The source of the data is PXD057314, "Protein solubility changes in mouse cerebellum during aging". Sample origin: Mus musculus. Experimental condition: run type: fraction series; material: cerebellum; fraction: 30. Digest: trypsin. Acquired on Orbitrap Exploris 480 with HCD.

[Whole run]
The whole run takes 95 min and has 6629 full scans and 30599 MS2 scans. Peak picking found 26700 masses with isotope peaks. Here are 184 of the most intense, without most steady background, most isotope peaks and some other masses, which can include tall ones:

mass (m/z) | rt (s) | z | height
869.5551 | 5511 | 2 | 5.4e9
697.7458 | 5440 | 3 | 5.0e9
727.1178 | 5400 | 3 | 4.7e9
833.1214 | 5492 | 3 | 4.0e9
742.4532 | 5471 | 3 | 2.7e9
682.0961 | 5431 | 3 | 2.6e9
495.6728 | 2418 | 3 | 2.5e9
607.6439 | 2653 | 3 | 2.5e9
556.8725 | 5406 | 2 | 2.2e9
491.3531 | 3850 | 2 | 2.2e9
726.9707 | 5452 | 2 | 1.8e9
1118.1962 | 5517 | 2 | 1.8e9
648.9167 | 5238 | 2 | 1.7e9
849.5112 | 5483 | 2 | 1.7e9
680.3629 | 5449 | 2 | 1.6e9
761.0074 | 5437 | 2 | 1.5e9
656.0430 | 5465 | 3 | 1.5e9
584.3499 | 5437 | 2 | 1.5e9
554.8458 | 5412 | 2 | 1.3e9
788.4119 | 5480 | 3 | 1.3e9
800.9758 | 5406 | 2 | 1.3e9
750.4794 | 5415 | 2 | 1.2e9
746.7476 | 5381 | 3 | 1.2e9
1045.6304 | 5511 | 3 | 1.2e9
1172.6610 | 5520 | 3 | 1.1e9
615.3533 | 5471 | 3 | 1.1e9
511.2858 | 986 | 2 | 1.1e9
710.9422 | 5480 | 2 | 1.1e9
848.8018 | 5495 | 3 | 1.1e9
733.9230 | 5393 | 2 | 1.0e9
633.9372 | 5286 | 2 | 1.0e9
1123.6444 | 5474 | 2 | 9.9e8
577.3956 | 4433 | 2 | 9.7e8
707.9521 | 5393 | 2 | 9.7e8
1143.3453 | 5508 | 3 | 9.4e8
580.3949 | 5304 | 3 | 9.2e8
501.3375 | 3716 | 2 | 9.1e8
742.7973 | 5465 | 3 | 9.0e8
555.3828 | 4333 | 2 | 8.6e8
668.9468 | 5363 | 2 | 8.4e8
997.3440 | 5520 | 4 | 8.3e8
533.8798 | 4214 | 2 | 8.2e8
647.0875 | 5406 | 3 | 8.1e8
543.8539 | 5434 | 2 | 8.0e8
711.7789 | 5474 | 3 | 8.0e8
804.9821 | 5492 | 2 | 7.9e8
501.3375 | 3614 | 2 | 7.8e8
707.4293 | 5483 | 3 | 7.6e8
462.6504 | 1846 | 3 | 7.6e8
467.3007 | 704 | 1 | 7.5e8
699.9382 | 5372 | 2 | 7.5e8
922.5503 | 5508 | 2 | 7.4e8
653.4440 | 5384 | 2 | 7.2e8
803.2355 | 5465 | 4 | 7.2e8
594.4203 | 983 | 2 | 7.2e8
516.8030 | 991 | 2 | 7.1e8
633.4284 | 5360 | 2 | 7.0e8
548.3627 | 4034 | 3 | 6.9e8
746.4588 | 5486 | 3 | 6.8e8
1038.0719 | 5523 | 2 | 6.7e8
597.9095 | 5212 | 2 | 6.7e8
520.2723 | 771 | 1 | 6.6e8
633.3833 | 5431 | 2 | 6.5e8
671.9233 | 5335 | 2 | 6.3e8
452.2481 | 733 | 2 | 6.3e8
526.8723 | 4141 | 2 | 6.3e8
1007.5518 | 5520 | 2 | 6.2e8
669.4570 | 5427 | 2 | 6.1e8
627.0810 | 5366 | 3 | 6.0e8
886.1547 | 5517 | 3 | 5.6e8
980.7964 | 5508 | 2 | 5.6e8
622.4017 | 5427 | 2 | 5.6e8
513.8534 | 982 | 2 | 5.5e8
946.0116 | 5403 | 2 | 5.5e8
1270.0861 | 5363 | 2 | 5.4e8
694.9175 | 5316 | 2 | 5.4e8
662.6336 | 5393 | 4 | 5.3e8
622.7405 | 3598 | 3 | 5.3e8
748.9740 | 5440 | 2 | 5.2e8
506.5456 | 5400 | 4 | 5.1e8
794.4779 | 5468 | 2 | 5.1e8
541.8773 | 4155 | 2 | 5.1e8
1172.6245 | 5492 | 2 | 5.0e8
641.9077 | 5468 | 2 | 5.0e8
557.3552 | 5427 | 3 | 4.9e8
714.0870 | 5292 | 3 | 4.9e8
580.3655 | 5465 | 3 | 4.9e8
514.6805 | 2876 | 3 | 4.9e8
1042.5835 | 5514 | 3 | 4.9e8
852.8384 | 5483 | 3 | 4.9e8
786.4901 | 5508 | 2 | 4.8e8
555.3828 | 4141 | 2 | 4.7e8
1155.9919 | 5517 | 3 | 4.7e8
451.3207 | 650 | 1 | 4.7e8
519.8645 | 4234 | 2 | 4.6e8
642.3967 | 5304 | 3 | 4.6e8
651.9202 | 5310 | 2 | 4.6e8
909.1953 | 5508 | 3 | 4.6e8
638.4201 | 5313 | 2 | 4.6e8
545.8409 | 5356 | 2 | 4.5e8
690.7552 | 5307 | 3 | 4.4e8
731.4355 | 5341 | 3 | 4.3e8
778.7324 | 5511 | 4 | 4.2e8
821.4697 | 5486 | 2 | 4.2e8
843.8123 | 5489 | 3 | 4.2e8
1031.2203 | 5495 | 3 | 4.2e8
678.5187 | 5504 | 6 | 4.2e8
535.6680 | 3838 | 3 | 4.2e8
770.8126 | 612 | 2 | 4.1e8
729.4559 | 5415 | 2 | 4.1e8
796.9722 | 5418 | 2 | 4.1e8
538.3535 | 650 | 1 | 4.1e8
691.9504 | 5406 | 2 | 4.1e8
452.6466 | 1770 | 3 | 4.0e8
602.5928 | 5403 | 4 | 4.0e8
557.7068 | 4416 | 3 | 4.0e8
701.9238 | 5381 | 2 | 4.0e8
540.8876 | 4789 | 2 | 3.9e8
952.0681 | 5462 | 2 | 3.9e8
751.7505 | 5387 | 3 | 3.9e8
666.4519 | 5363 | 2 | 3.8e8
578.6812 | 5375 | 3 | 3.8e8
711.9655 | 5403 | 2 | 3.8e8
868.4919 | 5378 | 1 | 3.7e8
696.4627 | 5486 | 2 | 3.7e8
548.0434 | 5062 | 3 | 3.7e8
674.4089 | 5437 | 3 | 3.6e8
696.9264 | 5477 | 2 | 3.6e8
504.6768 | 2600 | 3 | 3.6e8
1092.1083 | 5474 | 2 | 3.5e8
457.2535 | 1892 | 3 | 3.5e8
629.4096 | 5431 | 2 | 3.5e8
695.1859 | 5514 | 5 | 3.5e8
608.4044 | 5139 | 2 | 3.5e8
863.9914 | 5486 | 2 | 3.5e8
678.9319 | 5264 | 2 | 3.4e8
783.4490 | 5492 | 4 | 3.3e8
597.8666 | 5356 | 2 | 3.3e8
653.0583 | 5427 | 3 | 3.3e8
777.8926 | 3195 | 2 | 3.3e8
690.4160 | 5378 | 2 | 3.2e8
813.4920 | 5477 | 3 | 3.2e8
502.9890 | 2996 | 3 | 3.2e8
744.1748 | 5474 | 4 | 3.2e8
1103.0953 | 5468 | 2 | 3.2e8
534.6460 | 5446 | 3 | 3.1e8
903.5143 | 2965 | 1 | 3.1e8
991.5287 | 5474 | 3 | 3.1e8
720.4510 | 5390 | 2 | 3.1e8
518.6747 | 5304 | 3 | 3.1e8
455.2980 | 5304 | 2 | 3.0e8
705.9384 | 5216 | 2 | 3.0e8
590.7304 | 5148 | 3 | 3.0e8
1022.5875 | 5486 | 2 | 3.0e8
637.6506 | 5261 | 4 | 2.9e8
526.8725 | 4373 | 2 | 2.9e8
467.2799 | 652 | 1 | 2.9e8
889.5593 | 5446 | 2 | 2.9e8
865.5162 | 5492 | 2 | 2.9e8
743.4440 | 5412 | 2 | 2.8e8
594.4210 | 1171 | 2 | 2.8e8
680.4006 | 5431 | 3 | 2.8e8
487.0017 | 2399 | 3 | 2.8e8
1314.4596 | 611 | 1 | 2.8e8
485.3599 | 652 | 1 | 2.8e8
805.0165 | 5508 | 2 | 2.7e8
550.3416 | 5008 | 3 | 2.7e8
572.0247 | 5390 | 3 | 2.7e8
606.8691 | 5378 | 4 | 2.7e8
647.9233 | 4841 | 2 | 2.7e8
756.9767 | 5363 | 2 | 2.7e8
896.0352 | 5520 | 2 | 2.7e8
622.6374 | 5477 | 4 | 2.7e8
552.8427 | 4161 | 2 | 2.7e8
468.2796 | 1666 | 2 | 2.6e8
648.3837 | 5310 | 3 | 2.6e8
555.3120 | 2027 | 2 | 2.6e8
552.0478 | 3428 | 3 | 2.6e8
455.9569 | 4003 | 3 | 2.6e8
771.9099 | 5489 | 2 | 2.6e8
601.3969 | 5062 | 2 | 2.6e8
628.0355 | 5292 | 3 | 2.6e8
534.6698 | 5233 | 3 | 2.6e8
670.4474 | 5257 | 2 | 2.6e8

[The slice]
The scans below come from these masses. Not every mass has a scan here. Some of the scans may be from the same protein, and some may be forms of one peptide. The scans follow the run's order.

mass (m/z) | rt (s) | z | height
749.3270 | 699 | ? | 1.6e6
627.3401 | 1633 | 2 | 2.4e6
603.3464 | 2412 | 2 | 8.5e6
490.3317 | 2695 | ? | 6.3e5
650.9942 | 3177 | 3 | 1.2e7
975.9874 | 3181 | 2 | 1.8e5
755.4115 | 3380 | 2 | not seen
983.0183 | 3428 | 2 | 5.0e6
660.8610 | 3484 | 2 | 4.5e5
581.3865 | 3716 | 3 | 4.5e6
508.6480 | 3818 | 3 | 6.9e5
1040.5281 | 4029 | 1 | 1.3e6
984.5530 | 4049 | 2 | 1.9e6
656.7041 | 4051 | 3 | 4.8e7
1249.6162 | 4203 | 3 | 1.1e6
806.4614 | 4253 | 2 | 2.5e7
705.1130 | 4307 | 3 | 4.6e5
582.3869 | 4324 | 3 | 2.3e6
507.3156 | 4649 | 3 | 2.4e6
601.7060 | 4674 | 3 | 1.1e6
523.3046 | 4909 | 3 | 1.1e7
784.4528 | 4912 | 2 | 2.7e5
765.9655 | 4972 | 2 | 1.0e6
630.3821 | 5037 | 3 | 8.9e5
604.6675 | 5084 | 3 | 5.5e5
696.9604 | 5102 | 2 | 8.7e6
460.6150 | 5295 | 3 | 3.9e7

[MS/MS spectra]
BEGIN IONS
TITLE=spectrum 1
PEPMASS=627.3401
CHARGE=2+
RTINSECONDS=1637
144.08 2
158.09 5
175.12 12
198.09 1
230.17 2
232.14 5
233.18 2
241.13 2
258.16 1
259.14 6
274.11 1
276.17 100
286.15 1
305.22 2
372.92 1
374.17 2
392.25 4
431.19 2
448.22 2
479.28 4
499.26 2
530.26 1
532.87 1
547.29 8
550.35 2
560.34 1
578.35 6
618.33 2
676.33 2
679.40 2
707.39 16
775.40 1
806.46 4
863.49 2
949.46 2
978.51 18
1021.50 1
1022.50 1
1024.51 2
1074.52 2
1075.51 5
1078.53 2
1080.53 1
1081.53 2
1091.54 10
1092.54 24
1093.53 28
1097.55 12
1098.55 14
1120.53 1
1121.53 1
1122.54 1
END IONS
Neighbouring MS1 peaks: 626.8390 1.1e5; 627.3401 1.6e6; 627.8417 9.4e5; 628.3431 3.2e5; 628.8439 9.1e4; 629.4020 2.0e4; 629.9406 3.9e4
Peak labels: y1 = 175.12, y2 = 276.17, y4 = 448.22, y5 = 547.29, y6 = 676.33, y7 = 775.40, b1 = 392.25, b2 = 479.28, b3 = 578.35, b4 = 707.39, b5 = 806.46, b6 = 863.49, b7 = 978.51, y1-NH3 = 158.09, y2-H2O = 258.16, y2-NH3 = 259.14, y3-NH3 = 374.17, y4-NH3 = 431.19, y5-NH3 = 530.26, b3-H2O = 560.34, a3 = 550.35, a4 = 679.40, precursor-H2O++ = 618.33, internal GDT = 274.11, whole tag = 305.22
Proposed peptides:
  (tmtpro)-SSVEVGDTR - 99%
Source protein: Gamma-aminobutyric acid receptor subunit gamma-2 (Gabrg2, P22723)

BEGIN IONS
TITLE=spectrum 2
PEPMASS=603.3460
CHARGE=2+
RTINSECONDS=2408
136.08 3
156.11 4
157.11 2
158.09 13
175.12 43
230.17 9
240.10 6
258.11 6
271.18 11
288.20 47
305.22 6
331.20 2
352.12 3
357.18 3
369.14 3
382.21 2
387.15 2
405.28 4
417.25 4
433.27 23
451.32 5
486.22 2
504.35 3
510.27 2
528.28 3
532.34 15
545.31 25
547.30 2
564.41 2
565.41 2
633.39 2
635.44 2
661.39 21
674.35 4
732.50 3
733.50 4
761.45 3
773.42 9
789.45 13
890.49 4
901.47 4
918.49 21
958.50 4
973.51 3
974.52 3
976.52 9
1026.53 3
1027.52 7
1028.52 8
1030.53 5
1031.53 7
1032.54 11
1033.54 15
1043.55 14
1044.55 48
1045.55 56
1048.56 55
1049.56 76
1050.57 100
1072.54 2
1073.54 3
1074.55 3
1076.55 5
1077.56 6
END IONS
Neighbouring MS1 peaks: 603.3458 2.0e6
Peak labels: y1 = 175.12, y2 = 288.20, y3 = 417.25, y4 = 545.31, y5 = 674.35, y6 = 773.42, b1 = 433.27, b2 = 532.34, b3 = 661.39, b4 = 789.45, b5 = 918.49, y1-H2O = 157.11, y1-NH3 = 158.09, y2-NH3 = 271.18, y4-NH3 = 528.28, a1 = 405.28, a2 = 504.35, a3 = 633.39, a4 = 761.45, a5 = 890.49, internal VEQ = 357.18, internal EQE-H2O = 369.14, internal EQE = 387.15, internal VEQE = 486.22, whole tag = 305.22
Proposed peptides:
  (tmtpro)-QVEQELR - 99%
Source protein: Macoilin (Maco1, Q7TQE6)

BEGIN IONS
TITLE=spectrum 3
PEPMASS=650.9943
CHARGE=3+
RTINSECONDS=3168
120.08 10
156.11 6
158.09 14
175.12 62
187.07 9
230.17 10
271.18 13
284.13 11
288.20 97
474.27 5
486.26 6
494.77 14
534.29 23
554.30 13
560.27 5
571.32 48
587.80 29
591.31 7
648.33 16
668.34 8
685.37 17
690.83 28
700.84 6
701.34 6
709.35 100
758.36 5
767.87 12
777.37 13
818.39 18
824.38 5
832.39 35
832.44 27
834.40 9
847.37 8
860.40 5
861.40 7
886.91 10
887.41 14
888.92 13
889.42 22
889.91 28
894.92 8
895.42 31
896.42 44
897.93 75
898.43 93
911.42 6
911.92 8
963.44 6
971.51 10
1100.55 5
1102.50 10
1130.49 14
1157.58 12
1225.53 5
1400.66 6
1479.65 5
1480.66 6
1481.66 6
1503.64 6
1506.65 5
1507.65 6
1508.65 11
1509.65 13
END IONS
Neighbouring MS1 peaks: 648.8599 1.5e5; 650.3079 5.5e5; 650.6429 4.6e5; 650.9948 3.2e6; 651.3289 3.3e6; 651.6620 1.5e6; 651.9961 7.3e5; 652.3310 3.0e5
Peak labels: y1 = 175.12, y2 = 288.20, y4 = 474.27, y5 = 571.32, y6 = 685.37, y7 = 832.44, y8++ = 494.77, y10++ = 587.80, y13++ = 709.35, b3 = 534.29, b4 = 591.31, b5 = 648.33, b6 = 777.37, b7 = 834.40, b8 = 963.44, b9++ = 560.27, b11++ = 690.83, b13++ = 767.87, b14++ = 832.39, y1-NH3 = 158.09, y2-NH3 = 271.18, y5-NH3 = 554.30, y6-NH3 = 668.34, y8-NH3 = 971.51, y8-NH3++ = 486.26, y9-NH3 = 1100.55, y10-NH3 = 1157.58, y13-NH3 = 1400.66, y13-NH3++ = 700.84, y14-NH3++ = 758.36, internal GE = 187.07, internal PGE = 284.13, imm(F) = 120.08, y13-NH3++ 13C = 701.34
Proposed peptides:
  (tmtpro)-GGDGGEGERFNPGELR - 99%
Source protein: Transcription elongation regulator 1 (Tcerg1, Q8CGF7)

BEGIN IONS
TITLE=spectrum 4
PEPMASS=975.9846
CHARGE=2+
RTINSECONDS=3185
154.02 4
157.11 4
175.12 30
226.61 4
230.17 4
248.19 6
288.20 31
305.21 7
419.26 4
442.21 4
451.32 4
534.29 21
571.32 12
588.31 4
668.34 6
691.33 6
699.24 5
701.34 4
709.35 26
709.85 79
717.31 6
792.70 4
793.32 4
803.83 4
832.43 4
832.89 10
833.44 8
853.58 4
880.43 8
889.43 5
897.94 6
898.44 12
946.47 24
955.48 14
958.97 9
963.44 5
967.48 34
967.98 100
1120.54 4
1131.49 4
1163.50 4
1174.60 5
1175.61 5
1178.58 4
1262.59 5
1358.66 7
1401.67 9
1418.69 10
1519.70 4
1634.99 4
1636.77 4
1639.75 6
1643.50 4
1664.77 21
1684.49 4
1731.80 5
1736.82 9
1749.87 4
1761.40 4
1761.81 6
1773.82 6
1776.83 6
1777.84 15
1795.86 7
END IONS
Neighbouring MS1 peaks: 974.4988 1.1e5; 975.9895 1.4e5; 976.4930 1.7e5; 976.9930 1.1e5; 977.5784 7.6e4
The same neutral mass as scan 3, in a different charge state and at about the same time. Recurring here: scan 3's b3, b8, y1, y2, y5, y7 and y13++.
Peak labels: y1 = 175.12, y2 = 288.20, y5 = 571.32, y7 = 832.43, y10 = 1174.60, y13++ = 709.35, b2 = 419.26, b3 = 534.29, b8 = 963.44, y1-H2O = 157.11, y6-NH3 = 668.34, whole tag = 305.21, y10 13C = 1175.61
Proposed peptides:
  (tmtpro)-GGDGGEGERFNPGELR - 99%
Source protein: Transcription elongation regulator 1 (Tcerg1, Q8CGF7)

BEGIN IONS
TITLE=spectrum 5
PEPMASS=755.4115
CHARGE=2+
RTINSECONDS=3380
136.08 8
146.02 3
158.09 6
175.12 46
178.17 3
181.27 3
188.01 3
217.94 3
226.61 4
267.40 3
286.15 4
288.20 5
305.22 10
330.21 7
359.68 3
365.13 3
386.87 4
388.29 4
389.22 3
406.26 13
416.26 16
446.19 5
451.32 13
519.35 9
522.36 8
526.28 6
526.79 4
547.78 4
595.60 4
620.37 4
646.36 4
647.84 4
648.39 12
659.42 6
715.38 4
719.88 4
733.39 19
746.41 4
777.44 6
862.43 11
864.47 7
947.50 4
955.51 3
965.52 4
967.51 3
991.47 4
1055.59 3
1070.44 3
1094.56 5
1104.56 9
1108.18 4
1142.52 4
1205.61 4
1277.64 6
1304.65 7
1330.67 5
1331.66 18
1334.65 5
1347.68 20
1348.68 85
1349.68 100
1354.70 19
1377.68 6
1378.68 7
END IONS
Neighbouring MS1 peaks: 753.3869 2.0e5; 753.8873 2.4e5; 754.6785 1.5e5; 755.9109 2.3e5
Peak labels: y1 = 175.12, y2 = 288.20, y3 = 416.26, y5 = 646.36, y6 = 733.39, y7 = 862.43, y8 = 991.47, y9 = 1104.56, b1 = 406.26, b2 = 519.35, b3 = 648.39, b4 = 777.44, b5 = 864.47, b6 = 965.52, b7 = 1094.56, y1-NH3 = 158.09, y6-H2O = 715.38, b6-H2O = 947.50, precursor-H2O++ = 746.41, internal STEQ = 446.19, whole tag = 305.22
Proposed peptides:
  (tmtpro)-TLEESTEQIR - 99%
Source protein: Tektin-1 (Tekt1, Q9DAJ2)

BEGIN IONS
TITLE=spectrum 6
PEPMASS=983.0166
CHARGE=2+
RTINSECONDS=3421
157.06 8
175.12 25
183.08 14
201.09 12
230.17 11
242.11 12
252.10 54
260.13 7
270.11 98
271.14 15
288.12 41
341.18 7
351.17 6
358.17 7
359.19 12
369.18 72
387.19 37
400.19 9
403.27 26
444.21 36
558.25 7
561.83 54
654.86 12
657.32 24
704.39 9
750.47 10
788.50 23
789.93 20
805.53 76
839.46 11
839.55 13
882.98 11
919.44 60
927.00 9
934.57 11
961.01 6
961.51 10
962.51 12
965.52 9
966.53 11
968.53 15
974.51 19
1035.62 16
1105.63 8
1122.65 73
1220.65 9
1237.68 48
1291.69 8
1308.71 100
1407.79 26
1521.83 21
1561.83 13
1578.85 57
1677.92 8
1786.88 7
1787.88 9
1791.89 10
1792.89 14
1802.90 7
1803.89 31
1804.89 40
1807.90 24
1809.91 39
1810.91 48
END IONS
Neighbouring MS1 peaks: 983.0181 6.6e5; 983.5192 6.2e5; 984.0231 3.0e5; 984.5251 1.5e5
Peak labels: y1 = 175.12, y4 = 805.53, y5 = 934.57, y6 = 1035.62, y7 = 1122.65, y8 = 1237.68, y9 = 1308.71, y9++ = 654.86, y10 = 1407.79, y10++ = 704.39, y11 = 1521.83, y12 = 1578.85, y12++ = 789.93, y13 = 1677.92, y13++ = 839.46, y14++ = 882.98, b2 = 201.09, b3 = 288.12, b4 = 387.19, b5 = 444.21, b6 = 558.25, b7 = 657.32, y4-NH3 = 788.50, y7-NH3 = 1105.63, y8-NH3 = 1220.65, y9-NH3 = 1291.69, y12-NH3 = 1561.83, b2-H2O = 183.08, b3-H2O = 270.11, b4-H2O = 369.18, a3 = 260.13, a4 = 359.19, precursor-NH3++ = 974.51, internal VGN = 271.14, internal SVGN = 358.17, internal NVAD = 400.19
Proposed peptides:
  (ac)-ASSVGNVADSTEPTK(tmtpro)R - 99%
Source protein: UDP-N-acetylglucosamine--peptide N-acetylglucosaminyltransferase 110 kDa subunit (Ogt, Q8CGY8)

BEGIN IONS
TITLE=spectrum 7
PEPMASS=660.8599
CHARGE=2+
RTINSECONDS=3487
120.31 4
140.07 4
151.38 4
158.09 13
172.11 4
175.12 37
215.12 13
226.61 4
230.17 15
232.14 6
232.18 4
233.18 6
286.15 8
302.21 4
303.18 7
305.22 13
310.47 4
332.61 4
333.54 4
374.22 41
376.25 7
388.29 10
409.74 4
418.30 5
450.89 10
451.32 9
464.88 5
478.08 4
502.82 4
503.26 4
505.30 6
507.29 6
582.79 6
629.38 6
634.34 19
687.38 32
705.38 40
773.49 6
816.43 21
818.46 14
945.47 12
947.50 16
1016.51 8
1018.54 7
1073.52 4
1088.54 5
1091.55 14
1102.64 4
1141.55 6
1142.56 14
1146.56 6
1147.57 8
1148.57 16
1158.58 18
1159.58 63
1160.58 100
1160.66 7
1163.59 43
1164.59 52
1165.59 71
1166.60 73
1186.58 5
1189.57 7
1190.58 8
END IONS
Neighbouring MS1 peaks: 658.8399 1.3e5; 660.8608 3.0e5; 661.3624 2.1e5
Peak labels: y1 = 175.12, y2 = 232.14, y3 = 303.18, y4 = 374.22, y5 = 503.26, y7 = 687.38, y8 = 816.43, y9 = 945.47, b1 = 376.25, b2 = 505.30, b3 = 634.34, b4 = 705.38, b5 = 818.46, b6 = 947.50, b7 = 1018.54, y1-NH3 = 158.09, y2-NH3 = 215.12, y3-NH3 = 286.15, whole tag = 305.22
Proposed peptides:
  (tmtpro)-AEEALEAAGR - 99%
Source protein: Armadillo repeat-containing protein 5 (Armc5, Q5EBP3)

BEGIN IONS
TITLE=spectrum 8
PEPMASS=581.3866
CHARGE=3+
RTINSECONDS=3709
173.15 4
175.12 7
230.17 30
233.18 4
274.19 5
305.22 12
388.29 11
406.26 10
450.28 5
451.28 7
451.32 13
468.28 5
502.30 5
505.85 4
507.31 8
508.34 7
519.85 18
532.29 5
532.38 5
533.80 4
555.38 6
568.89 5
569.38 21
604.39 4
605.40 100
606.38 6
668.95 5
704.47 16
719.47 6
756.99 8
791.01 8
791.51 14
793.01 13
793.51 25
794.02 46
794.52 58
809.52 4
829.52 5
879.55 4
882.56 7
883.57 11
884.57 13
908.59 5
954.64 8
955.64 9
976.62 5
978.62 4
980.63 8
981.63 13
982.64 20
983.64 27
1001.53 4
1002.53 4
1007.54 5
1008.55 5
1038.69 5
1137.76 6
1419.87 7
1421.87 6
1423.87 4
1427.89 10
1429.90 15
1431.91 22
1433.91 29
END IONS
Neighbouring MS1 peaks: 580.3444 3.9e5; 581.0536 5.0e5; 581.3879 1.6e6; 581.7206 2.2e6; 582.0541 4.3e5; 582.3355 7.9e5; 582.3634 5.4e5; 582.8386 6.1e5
Peak labels: y1 = 451.32, y2 = 508.34, y3 = 605.40, y4 = 704.47, y5++ = 568.89, y7++ = 668.95, b1 = 406.26, b2 = 507.31, b3 = 606.38, b4 = 1038.69, b4++ = 519.85, b5 = 1137.76, b5++ = 569.38, whole tag = 305.22
Proposed peptides:
  (tmtpro)-TTVK(tmtpro)VPGK(tmtpro) - 99%
Source protein: Arf-GAP with GTPase, ANK repeat and PH domain-containing protein 2 (Agap2, Q3UHD9) (or a close relative)

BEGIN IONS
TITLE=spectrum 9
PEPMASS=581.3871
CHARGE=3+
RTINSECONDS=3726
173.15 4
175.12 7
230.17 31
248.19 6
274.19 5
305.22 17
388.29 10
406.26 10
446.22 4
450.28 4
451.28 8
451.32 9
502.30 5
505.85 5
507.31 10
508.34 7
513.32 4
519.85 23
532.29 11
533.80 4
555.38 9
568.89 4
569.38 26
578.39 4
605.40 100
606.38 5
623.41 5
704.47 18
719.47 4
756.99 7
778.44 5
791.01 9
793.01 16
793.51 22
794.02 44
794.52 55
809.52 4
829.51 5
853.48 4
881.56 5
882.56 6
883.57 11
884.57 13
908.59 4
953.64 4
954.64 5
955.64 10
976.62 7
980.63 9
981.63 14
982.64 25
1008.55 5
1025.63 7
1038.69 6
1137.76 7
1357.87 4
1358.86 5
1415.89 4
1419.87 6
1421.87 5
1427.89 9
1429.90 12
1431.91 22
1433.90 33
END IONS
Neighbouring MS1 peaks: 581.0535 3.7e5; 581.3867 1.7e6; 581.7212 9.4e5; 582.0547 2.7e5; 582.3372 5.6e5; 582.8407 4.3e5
Same precursor as scan 8 and at about the same time. Recurring here: that scan's b4++, b5, b5++, y1, y2, y3, y4 and y5++.
Peak labels: y1 = 451.32, y2 = 508.34, y3 = 605.40, y4 = 704.47, y5++ = 568.89, b1 = 406.26, b2 = 507.31, b3 = 606.38, b4 = 1038.69, b4++ = 519.85, b5 = 1137.76, b5++ = 569.38, a3 = 578.39, whole tag = 305.22
Proposed peptides:
  (tmtpro)-TTVK(tmtpro)VPGK(tmtpro) - 99%
Source protein: Arf-GAP with GTPase, ANK repeat and PH domain-containing protein 2 (Agap2, Q3UHD9) (or a close relative)

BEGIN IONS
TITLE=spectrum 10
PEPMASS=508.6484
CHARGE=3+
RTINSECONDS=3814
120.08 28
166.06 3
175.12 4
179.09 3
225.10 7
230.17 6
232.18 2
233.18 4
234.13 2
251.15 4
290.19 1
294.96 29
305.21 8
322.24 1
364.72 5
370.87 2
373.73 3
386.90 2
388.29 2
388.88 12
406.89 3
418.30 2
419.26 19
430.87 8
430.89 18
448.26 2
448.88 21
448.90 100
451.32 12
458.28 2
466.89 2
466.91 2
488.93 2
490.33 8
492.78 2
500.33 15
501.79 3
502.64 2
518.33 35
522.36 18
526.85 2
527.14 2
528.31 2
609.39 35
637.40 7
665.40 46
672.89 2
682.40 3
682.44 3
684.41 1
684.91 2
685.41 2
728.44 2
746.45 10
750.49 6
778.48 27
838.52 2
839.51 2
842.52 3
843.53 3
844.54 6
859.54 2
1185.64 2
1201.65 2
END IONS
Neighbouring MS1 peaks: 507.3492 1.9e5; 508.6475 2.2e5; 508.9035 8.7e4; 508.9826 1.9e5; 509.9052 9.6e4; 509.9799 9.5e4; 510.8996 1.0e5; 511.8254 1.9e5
Peak labels: y1 = 451.32, y2 = 522.36, y3 = 609.39, y4 = 746.45, y4++ = 373.73, y5 = 859.54, b1 = 419.26, b2 = 518.33, b3 = 665.40, b4 = 778.48, b5++ = 458.28, b6++ = 501.79, y4-H2O = 728.44, y4-H2O++ = 364.72, b6-H2O++ = 492.78, b7-H2O++ = 528.31, a2 = 490.33, a3 = 637.40, a4 = 750.49, precursor-H2O+++ = 502.64, internal HS = 225.10, internal LH = 251.15, imm(F) = 120.08, whole tag = 305.21
Proposed peptides:
  (tmtpro)-NVFLHSAK(tmtpro) - 99%
Source protein: Spermatogenesis associated 33 (Spata33, A0A1D5RLV5)

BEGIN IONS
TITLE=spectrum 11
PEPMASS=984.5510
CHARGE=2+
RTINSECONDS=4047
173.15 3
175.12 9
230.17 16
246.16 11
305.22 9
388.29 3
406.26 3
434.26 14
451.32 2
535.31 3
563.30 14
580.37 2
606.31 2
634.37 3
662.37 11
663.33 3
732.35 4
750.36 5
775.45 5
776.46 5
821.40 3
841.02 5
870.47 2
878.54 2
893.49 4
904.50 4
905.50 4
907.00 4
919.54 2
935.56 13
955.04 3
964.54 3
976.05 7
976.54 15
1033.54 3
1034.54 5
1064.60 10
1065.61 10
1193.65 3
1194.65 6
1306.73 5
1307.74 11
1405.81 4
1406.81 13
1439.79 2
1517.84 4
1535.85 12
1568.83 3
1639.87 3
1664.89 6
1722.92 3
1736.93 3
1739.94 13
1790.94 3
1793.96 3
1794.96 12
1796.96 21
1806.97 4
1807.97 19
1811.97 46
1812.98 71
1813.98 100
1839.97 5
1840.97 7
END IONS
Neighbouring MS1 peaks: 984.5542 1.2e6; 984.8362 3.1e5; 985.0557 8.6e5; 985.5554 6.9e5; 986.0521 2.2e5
Peak labels: y1 = 175.12, y2 = 246.16, y5 = 878.54, y6 = 935.56, y7 = 1064.60, y8 = 1193.65, y9 = 1306.73, y10 = 1405.81, b1 = 434.26, b2 = 563.30, b3 = 662.37, b4 = 775.45, b5 = 904.50, b6 = 1033.54, a1 = 406.26, a2 = 535.31, a3 = 634.37, whole tag = 305.22, b5 13C = 905.50, y7 13C = 1065.61
Proposed peptides:
  (tmtpro)-EEVLEEGAK(tmtpro)EAR - 99%
Source protein: Microtubule-associated protein 1A (Map1a, Q9QYR6)

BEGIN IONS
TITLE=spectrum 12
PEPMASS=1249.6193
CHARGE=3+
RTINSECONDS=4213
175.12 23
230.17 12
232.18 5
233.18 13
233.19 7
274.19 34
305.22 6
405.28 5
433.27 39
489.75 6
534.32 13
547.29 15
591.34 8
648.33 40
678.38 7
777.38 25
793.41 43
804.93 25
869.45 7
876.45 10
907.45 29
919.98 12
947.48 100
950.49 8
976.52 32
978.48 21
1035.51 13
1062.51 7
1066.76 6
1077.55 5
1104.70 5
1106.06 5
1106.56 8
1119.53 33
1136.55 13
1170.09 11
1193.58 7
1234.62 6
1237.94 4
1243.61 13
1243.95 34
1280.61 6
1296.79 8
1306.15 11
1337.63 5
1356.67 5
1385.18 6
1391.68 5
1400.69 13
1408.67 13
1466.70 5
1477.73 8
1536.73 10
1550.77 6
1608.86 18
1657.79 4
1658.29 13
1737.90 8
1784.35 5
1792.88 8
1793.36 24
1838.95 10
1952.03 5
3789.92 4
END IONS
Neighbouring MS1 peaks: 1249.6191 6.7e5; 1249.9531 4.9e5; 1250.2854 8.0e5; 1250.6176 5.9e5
Peak labels: y1 = 175.12, y2 = 274.19, y5 = 547.29, y6 = 648.33, y7 = 777.38, y8 = 876.45, y9 = 947.48, y10 = 1062.51, y11 = 1119.53, y13 = 1608.86, y13++ = 804.93, y14 = 1737.90, y14++ = 869.45, y15 = 1838.95, y15++ = 919.98, y16 = 1952.03, y16++ = 976.52, y18++ = 1077.55, y19++ = 1106.06, y21++ = 1170.09, y25++ = 1306.15, y26++ = 1356.67, y27++ = 1385.18, y29++ = 1477.73, y33++ = 1657.79, b1 = 433.27, b2 = 534.32, b3 = 591.34, b4 = 678.38, b5 = 793.41, b6 = 907.45, b7 = 978.48, b8 = 1035.51, b9 = 1136.55, b10 = 1193.58, b11 = 1280.61, b12 = 1337.63, b13 = 1408.67, b15 = 1536.73, b25++ = 1400.69, b25-H2O++ = 1391.68, a1 = 405.28, a7 = 950.49, precursor-H2O+++ = 1243.61, precursor-NH3+++ = 1243.95, whole tag = 305.22, y19++ 13C = 1106.56, y33++ 13C = 1658.29
Proposed peptides:
  (tmtpro)-QTGSDNAGTGSGAGAGSDITEGK(tmtpro)GDAVETGSEVR - 99%
Source protein: A-kinase anchoring protein 17A (Akap17a, A0AAA9WW07)

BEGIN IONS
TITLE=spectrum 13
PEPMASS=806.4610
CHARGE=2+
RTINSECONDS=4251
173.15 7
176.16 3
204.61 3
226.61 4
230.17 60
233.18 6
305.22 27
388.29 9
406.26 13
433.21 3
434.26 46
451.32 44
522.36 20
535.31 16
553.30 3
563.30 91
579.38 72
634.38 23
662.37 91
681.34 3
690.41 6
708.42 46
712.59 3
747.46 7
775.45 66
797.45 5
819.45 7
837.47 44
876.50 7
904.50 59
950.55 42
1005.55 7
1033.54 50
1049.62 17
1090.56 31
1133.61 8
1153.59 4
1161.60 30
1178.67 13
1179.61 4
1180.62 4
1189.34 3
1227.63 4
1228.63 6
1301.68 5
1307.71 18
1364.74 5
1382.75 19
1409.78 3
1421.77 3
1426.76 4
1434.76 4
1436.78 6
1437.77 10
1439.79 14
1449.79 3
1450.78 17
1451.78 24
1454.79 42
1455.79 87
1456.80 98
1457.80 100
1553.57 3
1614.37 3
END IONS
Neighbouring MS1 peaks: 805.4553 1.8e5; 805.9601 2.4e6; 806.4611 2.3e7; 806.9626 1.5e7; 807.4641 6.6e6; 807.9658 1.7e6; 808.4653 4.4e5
Compared with scan 11, this peptide measures about 356.18 Da lighter. The peaks in common include scan 11's b1, b2, b3, b4, b5 and b6. Moved by the same mass: that scan's y5 to 522.36 (y2 here), y6 to 579.38 (y3 here), y7 to 708.42 (y4 here), y8 to 837.47 (y5 here), y9 to 950.55 (y6 here).
Peak labels: y1 = 451.32, y2 = 522.36, y3 = 579.38, y4 = 708.42, y5 = 837.47, y6 = 950.55, y7 = 1049.62, y8 = 1178.67, b1 = 434.26, b2 = 563.30, b3 = 662.37, b4 = 775.45, b5 = 904.50, b6 = 1033.54, b7 = 1090.56, b8 = 1161.60, y4-H2O = 690.41, y5-H2O = 819.45, a1 = 406.26, a2 = 535.31, a3 = 634.38, a4 = 747.46, a5 = 876.50, a6 = 1005.55, a8 = 1133.61, precursor-H2O++ = 797.45, whole tag = 305.22
Proposed peptides:
  (tmtpro)-EEVLEEGAK(tmtpro) - 99%
Source protein: Microtubule-associated protein 1A (Map1a, Q9QYR6)

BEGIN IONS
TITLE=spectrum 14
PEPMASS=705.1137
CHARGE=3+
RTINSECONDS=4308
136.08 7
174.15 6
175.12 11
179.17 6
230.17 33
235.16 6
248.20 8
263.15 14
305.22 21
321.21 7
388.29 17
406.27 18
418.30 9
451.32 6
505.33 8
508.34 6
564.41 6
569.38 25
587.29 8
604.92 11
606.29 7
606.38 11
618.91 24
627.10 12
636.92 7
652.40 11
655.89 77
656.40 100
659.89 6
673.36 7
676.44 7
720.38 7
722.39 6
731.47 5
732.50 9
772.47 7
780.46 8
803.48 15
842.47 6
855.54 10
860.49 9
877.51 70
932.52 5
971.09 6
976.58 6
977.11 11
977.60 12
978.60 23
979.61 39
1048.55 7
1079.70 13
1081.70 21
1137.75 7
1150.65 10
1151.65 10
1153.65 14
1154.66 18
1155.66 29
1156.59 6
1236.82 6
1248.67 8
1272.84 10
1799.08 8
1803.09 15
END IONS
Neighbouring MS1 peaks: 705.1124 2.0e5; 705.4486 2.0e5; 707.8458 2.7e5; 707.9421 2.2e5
Peak labels: y3 = 652.40, y4 = 780.46, y5 = 877.51, y6 = 976.58, b1 = 406.27, b2 = 505.33, b3 = 606.38, b5 = 1137.75, b5++ = 569.38, b6 = 1236.82, b6++ = 618.91, b8++ = 731.47, y5-NH3 = 860.49, internal VTVK(tmtpro) = 732.50, internal PQK(tmtpro)N = 772.47, whole tag = 305.22
Proposed peptides:
  (tmtpro)-TVTVK(tmtpro)VPQK(tmtpro)NS - 99%
Source protein: Aldehyde dehydrogenase, mitochondrial (Aldh2, P47738)

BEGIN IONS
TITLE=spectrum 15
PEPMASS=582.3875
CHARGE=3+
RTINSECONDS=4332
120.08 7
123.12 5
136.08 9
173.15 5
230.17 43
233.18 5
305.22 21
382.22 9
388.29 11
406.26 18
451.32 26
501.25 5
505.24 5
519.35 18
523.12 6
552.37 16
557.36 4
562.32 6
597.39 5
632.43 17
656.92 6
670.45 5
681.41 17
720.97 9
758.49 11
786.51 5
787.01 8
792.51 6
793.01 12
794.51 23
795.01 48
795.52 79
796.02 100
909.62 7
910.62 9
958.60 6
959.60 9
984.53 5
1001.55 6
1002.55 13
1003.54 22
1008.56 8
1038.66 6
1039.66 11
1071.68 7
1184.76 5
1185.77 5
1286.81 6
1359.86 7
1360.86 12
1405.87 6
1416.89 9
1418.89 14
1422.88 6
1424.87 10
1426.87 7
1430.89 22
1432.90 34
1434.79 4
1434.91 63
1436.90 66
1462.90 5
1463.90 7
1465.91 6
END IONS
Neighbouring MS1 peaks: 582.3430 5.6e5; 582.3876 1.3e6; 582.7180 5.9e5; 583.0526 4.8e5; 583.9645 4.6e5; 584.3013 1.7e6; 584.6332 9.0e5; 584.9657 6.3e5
Peak labels: y1 = 451.32, y2 = 552.37, y3 = 681.41, y4++ = 557.36, y6++ = 670.45, b1 = 406.26, b2 = 519.35, b3 = 632.43, b5++ = 597.39, whole tag = 305.22
Proposed peptides:
  (tmtpro)-TLLK(tmtpro)ETK(tmtpro) - 90%
Source protein: Transcription elongation regulator 1 (Tcerg1, Q8CGF7)

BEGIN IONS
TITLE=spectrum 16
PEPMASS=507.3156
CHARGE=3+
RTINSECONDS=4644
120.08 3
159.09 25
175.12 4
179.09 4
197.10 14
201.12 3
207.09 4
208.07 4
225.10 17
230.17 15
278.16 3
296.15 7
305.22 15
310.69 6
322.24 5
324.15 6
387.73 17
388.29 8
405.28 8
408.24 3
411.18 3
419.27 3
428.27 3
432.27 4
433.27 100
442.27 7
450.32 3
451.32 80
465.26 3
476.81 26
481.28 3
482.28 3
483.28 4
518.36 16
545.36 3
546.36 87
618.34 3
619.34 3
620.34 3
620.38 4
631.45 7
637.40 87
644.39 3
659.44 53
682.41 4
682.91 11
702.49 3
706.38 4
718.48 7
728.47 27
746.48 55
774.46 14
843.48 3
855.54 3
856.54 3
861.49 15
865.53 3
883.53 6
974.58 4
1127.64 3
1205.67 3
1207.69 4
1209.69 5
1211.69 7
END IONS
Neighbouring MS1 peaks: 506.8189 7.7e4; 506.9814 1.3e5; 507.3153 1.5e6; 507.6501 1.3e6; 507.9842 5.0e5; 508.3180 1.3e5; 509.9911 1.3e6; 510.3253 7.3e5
Peak labels: y1 = 451.32, y2 = 637.40, y3 = 774.46, y3++ = 387.73, y4 = 861.49, y5 = 974.58, b1 = 433.27, b2 = 546.36, b3 = 659.44, b4 = 746.48, b5 = 883.53, b5++ = 442.27, y2-NH3 = 620.38, y2-NH3++ = 310.69, y4-H2O = 843.48, b4-H2O = 728.47, b5-H2O = 865.53, a1 = 405.28, a2 = 518.36, a3 = 631.45, a4 = 718.48, a5 = 855.54, internal SH-CO = 197.10, internal IS = 201.12, internal SH-H2O = 207.09, internal SH = 225.10, internal HW-CO = 296.15, internal HW = 324.15, internal SHW = 411.18, imm(W) = 159.09, whole tag = 305.22, a5 13C = 856.54
Proposed peptides:
  (tmtpro)-QIISHWK(tmtpro) - 99%
Source protein: Histone lysine acetyltransferase CREBBP (Crebbp, P45481) (or a close relative)

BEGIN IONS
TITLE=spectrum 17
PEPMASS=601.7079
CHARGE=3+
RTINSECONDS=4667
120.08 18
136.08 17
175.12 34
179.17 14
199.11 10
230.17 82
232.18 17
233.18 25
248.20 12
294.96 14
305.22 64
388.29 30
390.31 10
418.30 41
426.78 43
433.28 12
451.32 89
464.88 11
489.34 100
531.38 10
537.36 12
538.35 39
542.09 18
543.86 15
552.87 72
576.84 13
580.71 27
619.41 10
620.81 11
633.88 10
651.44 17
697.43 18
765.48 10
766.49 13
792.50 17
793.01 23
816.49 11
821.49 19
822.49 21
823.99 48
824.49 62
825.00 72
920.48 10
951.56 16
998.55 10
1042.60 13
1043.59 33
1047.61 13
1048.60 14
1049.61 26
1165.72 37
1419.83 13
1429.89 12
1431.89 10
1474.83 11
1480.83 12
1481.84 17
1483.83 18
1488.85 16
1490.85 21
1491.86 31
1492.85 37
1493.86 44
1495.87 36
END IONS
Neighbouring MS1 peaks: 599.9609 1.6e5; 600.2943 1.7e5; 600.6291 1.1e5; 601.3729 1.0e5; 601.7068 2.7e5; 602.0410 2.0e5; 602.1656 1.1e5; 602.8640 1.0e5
Peak labels: y1 = 451.32, y2 = 538.35, y3 = 651.44, y4 = 765.48, y5 = 951.56, b2++ = 426.78, b4++ = 576.84, whole tag = 305.22
Proposed peptides:
  (tmtpro)-K(tmtpro)DWNLSK(tmtpro) - 85%
Source protein: Dedicator of cytokinesis protein 5 (Dock5, B2RY04)

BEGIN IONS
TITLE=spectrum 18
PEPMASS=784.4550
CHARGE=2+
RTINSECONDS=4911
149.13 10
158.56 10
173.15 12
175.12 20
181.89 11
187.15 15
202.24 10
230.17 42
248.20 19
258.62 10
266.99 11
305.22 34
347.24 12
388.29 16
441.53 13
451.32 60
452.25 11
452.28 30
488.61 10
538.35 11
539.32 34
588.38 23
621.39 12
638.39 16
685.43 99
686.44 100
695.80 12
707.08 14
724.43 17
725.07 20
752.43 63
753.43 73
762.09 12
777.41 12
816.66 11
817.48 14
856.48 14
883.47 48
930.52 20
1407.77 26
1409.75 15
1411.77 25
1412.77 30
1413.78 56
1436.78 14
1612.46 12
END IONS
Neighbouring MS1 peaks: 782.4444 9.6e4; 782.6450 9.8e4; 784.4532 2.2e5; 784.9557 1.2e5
Peak labels: y1 = 451.32, y2 = 588.38, y3 = 685.43, y5 = 930.52, b1 = 452.28, b2 = 539.32, b3 = 638.39, b4 = 752.43, b5 = 883.47, a4 = 724.43, whole tag = 305.22
Proposed peptides:
  (tmtpro)-FSVNMPHK(tmtpro) - 99%
Source protein: Protein kinase C epsilon type (Prkce, P16054)

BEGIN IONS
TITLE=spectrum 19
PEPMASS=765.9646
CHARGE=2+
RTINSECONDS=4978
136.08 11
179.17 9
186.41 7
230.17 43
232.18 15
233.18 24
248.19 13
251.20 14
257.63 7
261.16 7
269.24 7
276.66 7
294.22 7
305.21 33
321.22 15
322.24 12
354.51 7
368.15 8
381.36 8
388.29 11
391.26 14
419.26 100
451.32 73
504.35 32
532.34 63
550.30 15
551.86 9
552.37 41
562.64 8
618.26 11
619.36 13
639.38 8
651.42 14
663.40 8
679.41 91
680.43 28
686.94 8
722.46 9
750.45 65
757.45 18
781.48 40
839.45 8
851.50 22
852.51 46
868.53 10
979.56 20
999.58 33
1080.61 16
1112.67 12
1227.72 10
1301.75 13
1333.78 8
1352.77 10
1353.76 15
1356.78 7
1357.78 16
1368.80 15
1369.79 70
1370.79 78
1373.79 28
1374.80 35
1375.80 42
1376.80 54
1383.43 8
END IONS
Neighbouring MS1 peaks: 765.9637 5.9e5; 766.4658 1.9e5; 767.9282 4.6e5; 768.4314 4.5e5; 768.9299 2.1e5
Peak labels: y1 = 451.32, y2 = 552.37, y3 = 680.43, y4 = 781.48, y5 = 852.51, y6 = 999.58, y7 = 1112.67, b1 = 419.26, b2 = 532.34, b3 = 679.41, b4 = 750.45, b5 = 851.50, b6 = 979.56, b7 = 1080.61, y3-NH3 = 663.40, a1 = 391.26, a2 = 504.35, a3 = 651.42, a4 = 722.46, precursor-NH3++ = 757.45, internal LF = 261.16, whole tag = 305.21
Proposed peptides:
  (tmtpro)-NLFATQTK(tmtpro) - 99%
Source protein: Rab11 family-interacting protein 4 (Rab11fip4, Q8BQP8)

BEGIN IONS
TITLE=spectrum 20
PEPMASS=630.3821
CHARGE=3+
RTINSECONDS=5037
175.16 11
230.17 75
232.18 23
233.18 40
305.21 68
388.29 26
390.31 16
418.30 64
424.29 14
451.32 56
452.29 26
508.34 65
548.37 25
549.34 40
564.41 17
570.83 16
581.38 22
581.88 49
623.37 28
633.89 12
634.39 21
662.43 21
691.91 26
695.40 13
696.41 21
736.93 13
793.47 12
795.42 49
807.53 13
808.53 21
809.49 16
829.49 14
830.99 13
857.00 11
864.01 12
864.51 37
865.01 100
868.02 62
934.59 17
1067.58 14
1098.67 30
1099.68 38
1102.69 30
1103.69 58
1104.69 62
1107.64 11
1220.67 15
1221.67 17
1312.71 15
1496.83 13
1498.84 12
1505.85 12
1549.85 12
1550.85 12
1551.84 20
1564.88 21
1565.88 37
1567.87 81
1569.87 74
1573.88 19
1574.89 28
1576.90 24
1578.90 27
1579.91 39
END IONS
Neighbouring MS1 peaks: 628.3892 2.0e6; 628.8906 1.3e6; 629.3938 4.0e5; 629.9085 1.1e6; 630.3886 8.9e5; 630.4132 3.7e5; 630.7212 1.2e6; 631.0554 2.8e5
Peak labels: y1 = 451.32, y2 = 508.34, y3 = 623.37, y5 = 795.42, b1 = 418.30, b2 = 549.34, b3 = 662.43, b6++ = 633.89, a1 = 390.31, whole tag = 305.21
Proposed peptides:
  (tmtpro)-LMLK(tmtpro)GDDGK(tmtpro) - 90%
Source protein: A-kinase anchoring protein 17A (Akap17a, A0AAA9WW07)

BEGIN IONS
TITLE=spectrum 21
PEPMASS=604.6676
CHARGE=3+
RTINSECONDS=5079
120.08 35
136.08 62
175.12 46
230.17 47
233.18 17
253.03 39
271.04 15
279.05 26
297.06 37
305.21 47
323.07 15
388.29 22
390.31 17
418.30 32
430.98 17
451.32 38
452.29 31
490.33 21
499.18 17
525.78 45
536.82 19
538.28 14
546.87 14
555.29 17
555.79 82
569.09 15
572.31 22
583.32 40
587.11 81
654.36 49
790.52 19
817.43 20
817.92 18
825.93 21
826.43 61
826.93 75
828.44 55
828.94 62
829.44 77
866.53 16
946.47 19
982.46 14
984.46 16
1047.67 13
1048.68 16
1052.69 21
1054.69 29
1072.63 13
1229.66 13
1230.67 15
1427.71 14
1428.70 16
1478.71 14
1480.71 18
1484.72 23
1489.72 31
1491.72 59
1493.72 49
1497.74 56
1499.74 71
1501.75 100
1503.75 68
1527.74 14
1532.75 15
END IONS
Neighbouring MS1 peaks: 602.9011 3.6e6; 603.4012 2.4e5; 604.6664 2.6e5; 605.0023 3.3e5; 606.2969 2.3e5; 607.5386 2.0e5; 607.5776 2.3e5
Peak labels: y1 = 175.12, y4 = 866.53, y7 = 1229.66, b1 = 452.29, b2 = 583.32, b3 = 654.36, b4 = 817.43, b5 = 946.47, imm(F) = 120.08, imm(Y) = 136.08, whole tag = 305.21, y7 13C = 1230.67
Proposed peptides:
  (tmtpro)-FMAYEQMK(tmtpro)R - 99%
Source protein: Mitochondrial adenyl nucleotide antiporter SLC25A25 (Slc25a25, A2ASZ8)

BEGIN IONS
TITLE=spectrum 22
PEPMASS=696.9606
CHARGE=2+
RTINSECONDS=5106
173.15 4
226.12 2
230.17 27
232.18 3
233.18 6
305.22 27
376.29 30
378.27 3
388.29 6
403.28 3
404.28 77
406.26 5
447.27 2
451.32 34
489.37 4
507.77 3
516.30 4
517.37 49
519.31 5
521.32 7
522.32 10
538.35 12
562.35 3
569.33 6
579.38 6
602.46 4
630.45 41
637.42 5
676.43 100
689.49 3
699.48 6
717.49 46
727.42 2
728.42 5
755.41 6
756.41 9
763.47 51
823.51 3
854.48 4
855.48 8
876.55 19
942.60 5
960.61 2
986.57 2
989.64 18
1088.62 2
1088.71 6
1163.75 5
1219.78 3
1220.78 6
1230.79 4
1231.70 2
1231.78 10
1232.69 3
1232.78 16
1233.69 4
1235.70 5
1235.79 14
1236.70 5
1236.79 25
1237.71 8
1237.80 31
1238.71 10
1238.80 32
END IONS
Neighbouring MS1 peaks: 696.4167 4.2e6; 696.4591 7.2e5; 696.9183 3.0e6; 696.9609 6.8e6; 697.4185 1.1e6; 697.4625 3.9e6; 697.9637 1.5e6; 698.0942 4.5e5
Peak labels: y1 = 451.32, y2 = 579.38, y3 = 676.43, y4 = 763.47, y5 = 876.55, y6 = 989.64, b1 = 404.28, b2 = 517.37, b3 = 630.45, b4 = 717.49, b6 = 942.60, y2-NH3 = 562.35, b4-H2O = 699.48, a1 = 376.29, a2 = 489.37, a3 = 602.46, a4 = 689.49, internal PQ = 226.12, whole tag = 305.22
Proposed peptides:
  (tmtpro)-VILSPQK(tmtpro) - 99%
Source protein: Vacuolar protein sorting-associated protein 33B (Vps33b, P59016)

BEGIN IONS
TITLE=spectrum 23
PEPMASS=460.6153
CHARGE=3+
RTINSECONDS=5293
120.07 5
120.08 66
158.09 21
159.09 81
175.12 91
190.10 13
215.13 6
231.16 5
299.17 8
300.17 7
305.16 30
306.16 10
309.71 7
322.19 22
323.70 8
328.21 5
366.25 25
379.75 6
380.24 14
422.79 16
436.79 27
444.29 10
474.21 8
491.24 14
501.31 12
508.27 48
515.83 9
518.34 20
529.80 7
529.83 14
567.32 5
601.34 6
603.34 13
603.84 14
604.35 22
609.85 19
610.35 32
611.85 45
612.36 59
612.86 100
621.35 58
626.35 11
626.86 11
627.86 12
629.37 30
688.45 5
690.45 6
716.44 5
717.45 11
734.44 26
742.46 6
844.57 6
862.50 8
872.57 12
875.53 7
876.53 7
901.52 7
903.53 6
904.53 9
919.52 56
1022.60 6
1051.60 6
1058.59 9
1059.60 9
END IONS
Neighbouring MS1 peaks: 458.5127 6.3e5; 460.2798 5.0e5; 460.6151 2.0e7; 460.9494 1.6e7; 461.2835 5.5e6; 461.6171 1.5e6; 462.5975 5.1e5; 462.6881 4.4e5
Peak labels: y1 = 175.12, y2 = 322.19, y3 = 508.27, y4 = 621.35, y5 = 734.44, y6 = 862.50, y7 = 919.52, b1++ = 231.16, b2 = 518.34, b3++ = 323.70, b4++ = 380.24, b5 = 872.57, b5++ = 436.79, b6++ = 529.83, y1-NH3 = 158.09, y2-NH3 = 305.16, y3-NH3 = 491.24, y4-H2O = 603.34, b2-NH3 = 501.31, b3-NH3 = 629.37, b4-NH3 = 742.46, a5 = 844.57, internal GQI = 299.17, internal LW = 300.17, imm(F) = 120.08, imm(W) = 159.09
Proposed peptides:
  (tmtpro)-RGQILWFR - 99%
Source protein: Plasma membrane calcium-transporting ATPase 2 (Atp2b2, Q9R0K7) (or a close relative)

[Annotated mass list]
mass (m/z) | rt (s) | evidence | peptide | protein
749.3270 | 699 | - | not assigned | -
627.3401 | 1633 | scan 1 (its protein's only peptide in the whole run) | (tmtpro)-SSVEVGDTR | Gabrg2 (rests on one peptide)
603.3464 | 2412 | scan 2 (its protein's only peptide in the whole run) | (tmtpro)-QVEQELR | Maco1 (rests on one peptide)
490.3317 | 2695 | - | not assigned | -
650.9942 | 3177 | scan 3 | (tmtpro)-GGDGGEGERFNPGELR | Tcerg1
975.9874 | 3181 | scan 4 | (tmtpro)-GGDGGEGERFNPGELR | Tcerg1
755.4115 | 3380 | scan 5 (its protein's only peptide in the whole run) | (tmtpro)-TLEESTEQIR | Tekt1 (rests on one peptide)
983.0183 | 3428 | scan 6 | (ac)-ASSVGNVADSTEPTK(tmtpro)R | Ogt
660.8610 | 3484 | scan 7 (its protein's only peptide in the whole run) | (tmtpro)-AEEALEAAGR | Armc5 (rests on one peptide)
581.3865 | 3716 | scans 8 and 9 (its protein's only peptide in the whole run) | (tmtpro)-TTVK(tmtpro)VPGK(tmtpro) | Agap2 (or a close relative) (rests on one peptide)
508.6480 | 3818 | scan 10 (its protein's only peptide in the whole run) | (tmtpro)-NVFLHSAK(tmtpro) | Spata33 (rests on one peptide)
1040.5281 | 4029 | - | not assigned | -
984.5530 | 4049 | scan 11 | (tmtpro)-EEVLEEGAK(tmtpro)EAR | Map1a
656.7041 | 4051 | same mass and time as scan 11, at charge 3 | (tmtpro)-EEVLEEGAK(tmtpro)EAR | Map1a
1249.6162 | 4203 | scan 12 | (tmtpro)-QTGSDNAGTGSGAGAGSDITEGK(tmtpro)GDAVETGSEVR | Akap17a
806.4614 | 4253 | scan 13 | (tmtpro)-EEVLEEGAK(tmtpro) | Map1a
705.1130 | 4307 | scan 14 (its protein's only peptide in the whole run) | (tmtpro)-TVTVK(tmtpro)VPQK(tmtpro)NS | Aldh2 (rests on one peptide)
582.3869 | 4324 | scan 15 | (tmtpro)-TLLK(tmtpro)ETK(tmtpro) | Tcerg1
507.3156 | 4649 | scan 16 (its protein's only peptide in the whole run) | (tmtpro)-QIISHWK(tmtpro) | Crebbp (or a close relative) (rests on one peptide)
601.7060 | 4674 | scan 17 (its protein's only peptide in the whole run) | (tmtpro)-K(tmtpro)DWNLSK(tmtpro) | Dock5 (rests on one peptide)
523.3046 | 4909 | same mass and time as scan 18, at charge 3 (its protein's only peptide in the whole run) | (tmtpro)-FSVNMPHK(tmtpro) | Prkce (rests on one peptide)
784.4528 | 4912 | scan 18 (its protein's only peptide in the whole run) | (tmtpro)-FSVNMPHK(tmtpro) | Prkce (rests on one peptide)
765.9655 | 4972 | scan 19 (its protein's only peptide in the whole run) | (tmtpro)-NLFATQTK(tmtpro) | Rab11fip4 (rests on one peptide)
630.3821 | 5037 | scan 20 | (tmtpro)-LMLK(tmtpro)GDDGK(tmtpro) | Akap17a
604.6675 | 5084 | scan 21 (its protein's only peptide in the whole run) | (tmtpro)-FMAYEQMK(tmtpro)R | Slc25a25 (rests on one peptide)
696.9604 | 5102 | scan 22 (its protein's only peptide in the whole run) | (tmtpro)-VILSPQK(tmtpro) | Vps33b (rests on one peptide)
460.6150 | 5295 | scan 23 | (tmtpro)-RGQILWFR | Atp2b2 (or a close relative)

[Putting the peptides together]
- Scans 3, 4 and 15: 2 peptides of Transcription elongation regulator 1 (Tcerg1, Q8CGF7). These scans cover residues 5-20 and 1023-1029 of its 1100 residues.
- Scans 11 and 13: 2 peptides of Microtubule-associated protein 1A (Map1a, Q9QYR6). These scans cover residues 338-349 of its 2776 residues.
- Scans 12 and 20: 2 peptides of A-kinase anchoring protein 17A (Akap17a, A0AAA9WW07). These scans cover residues 295-303 and 581-614 of its 717 residues.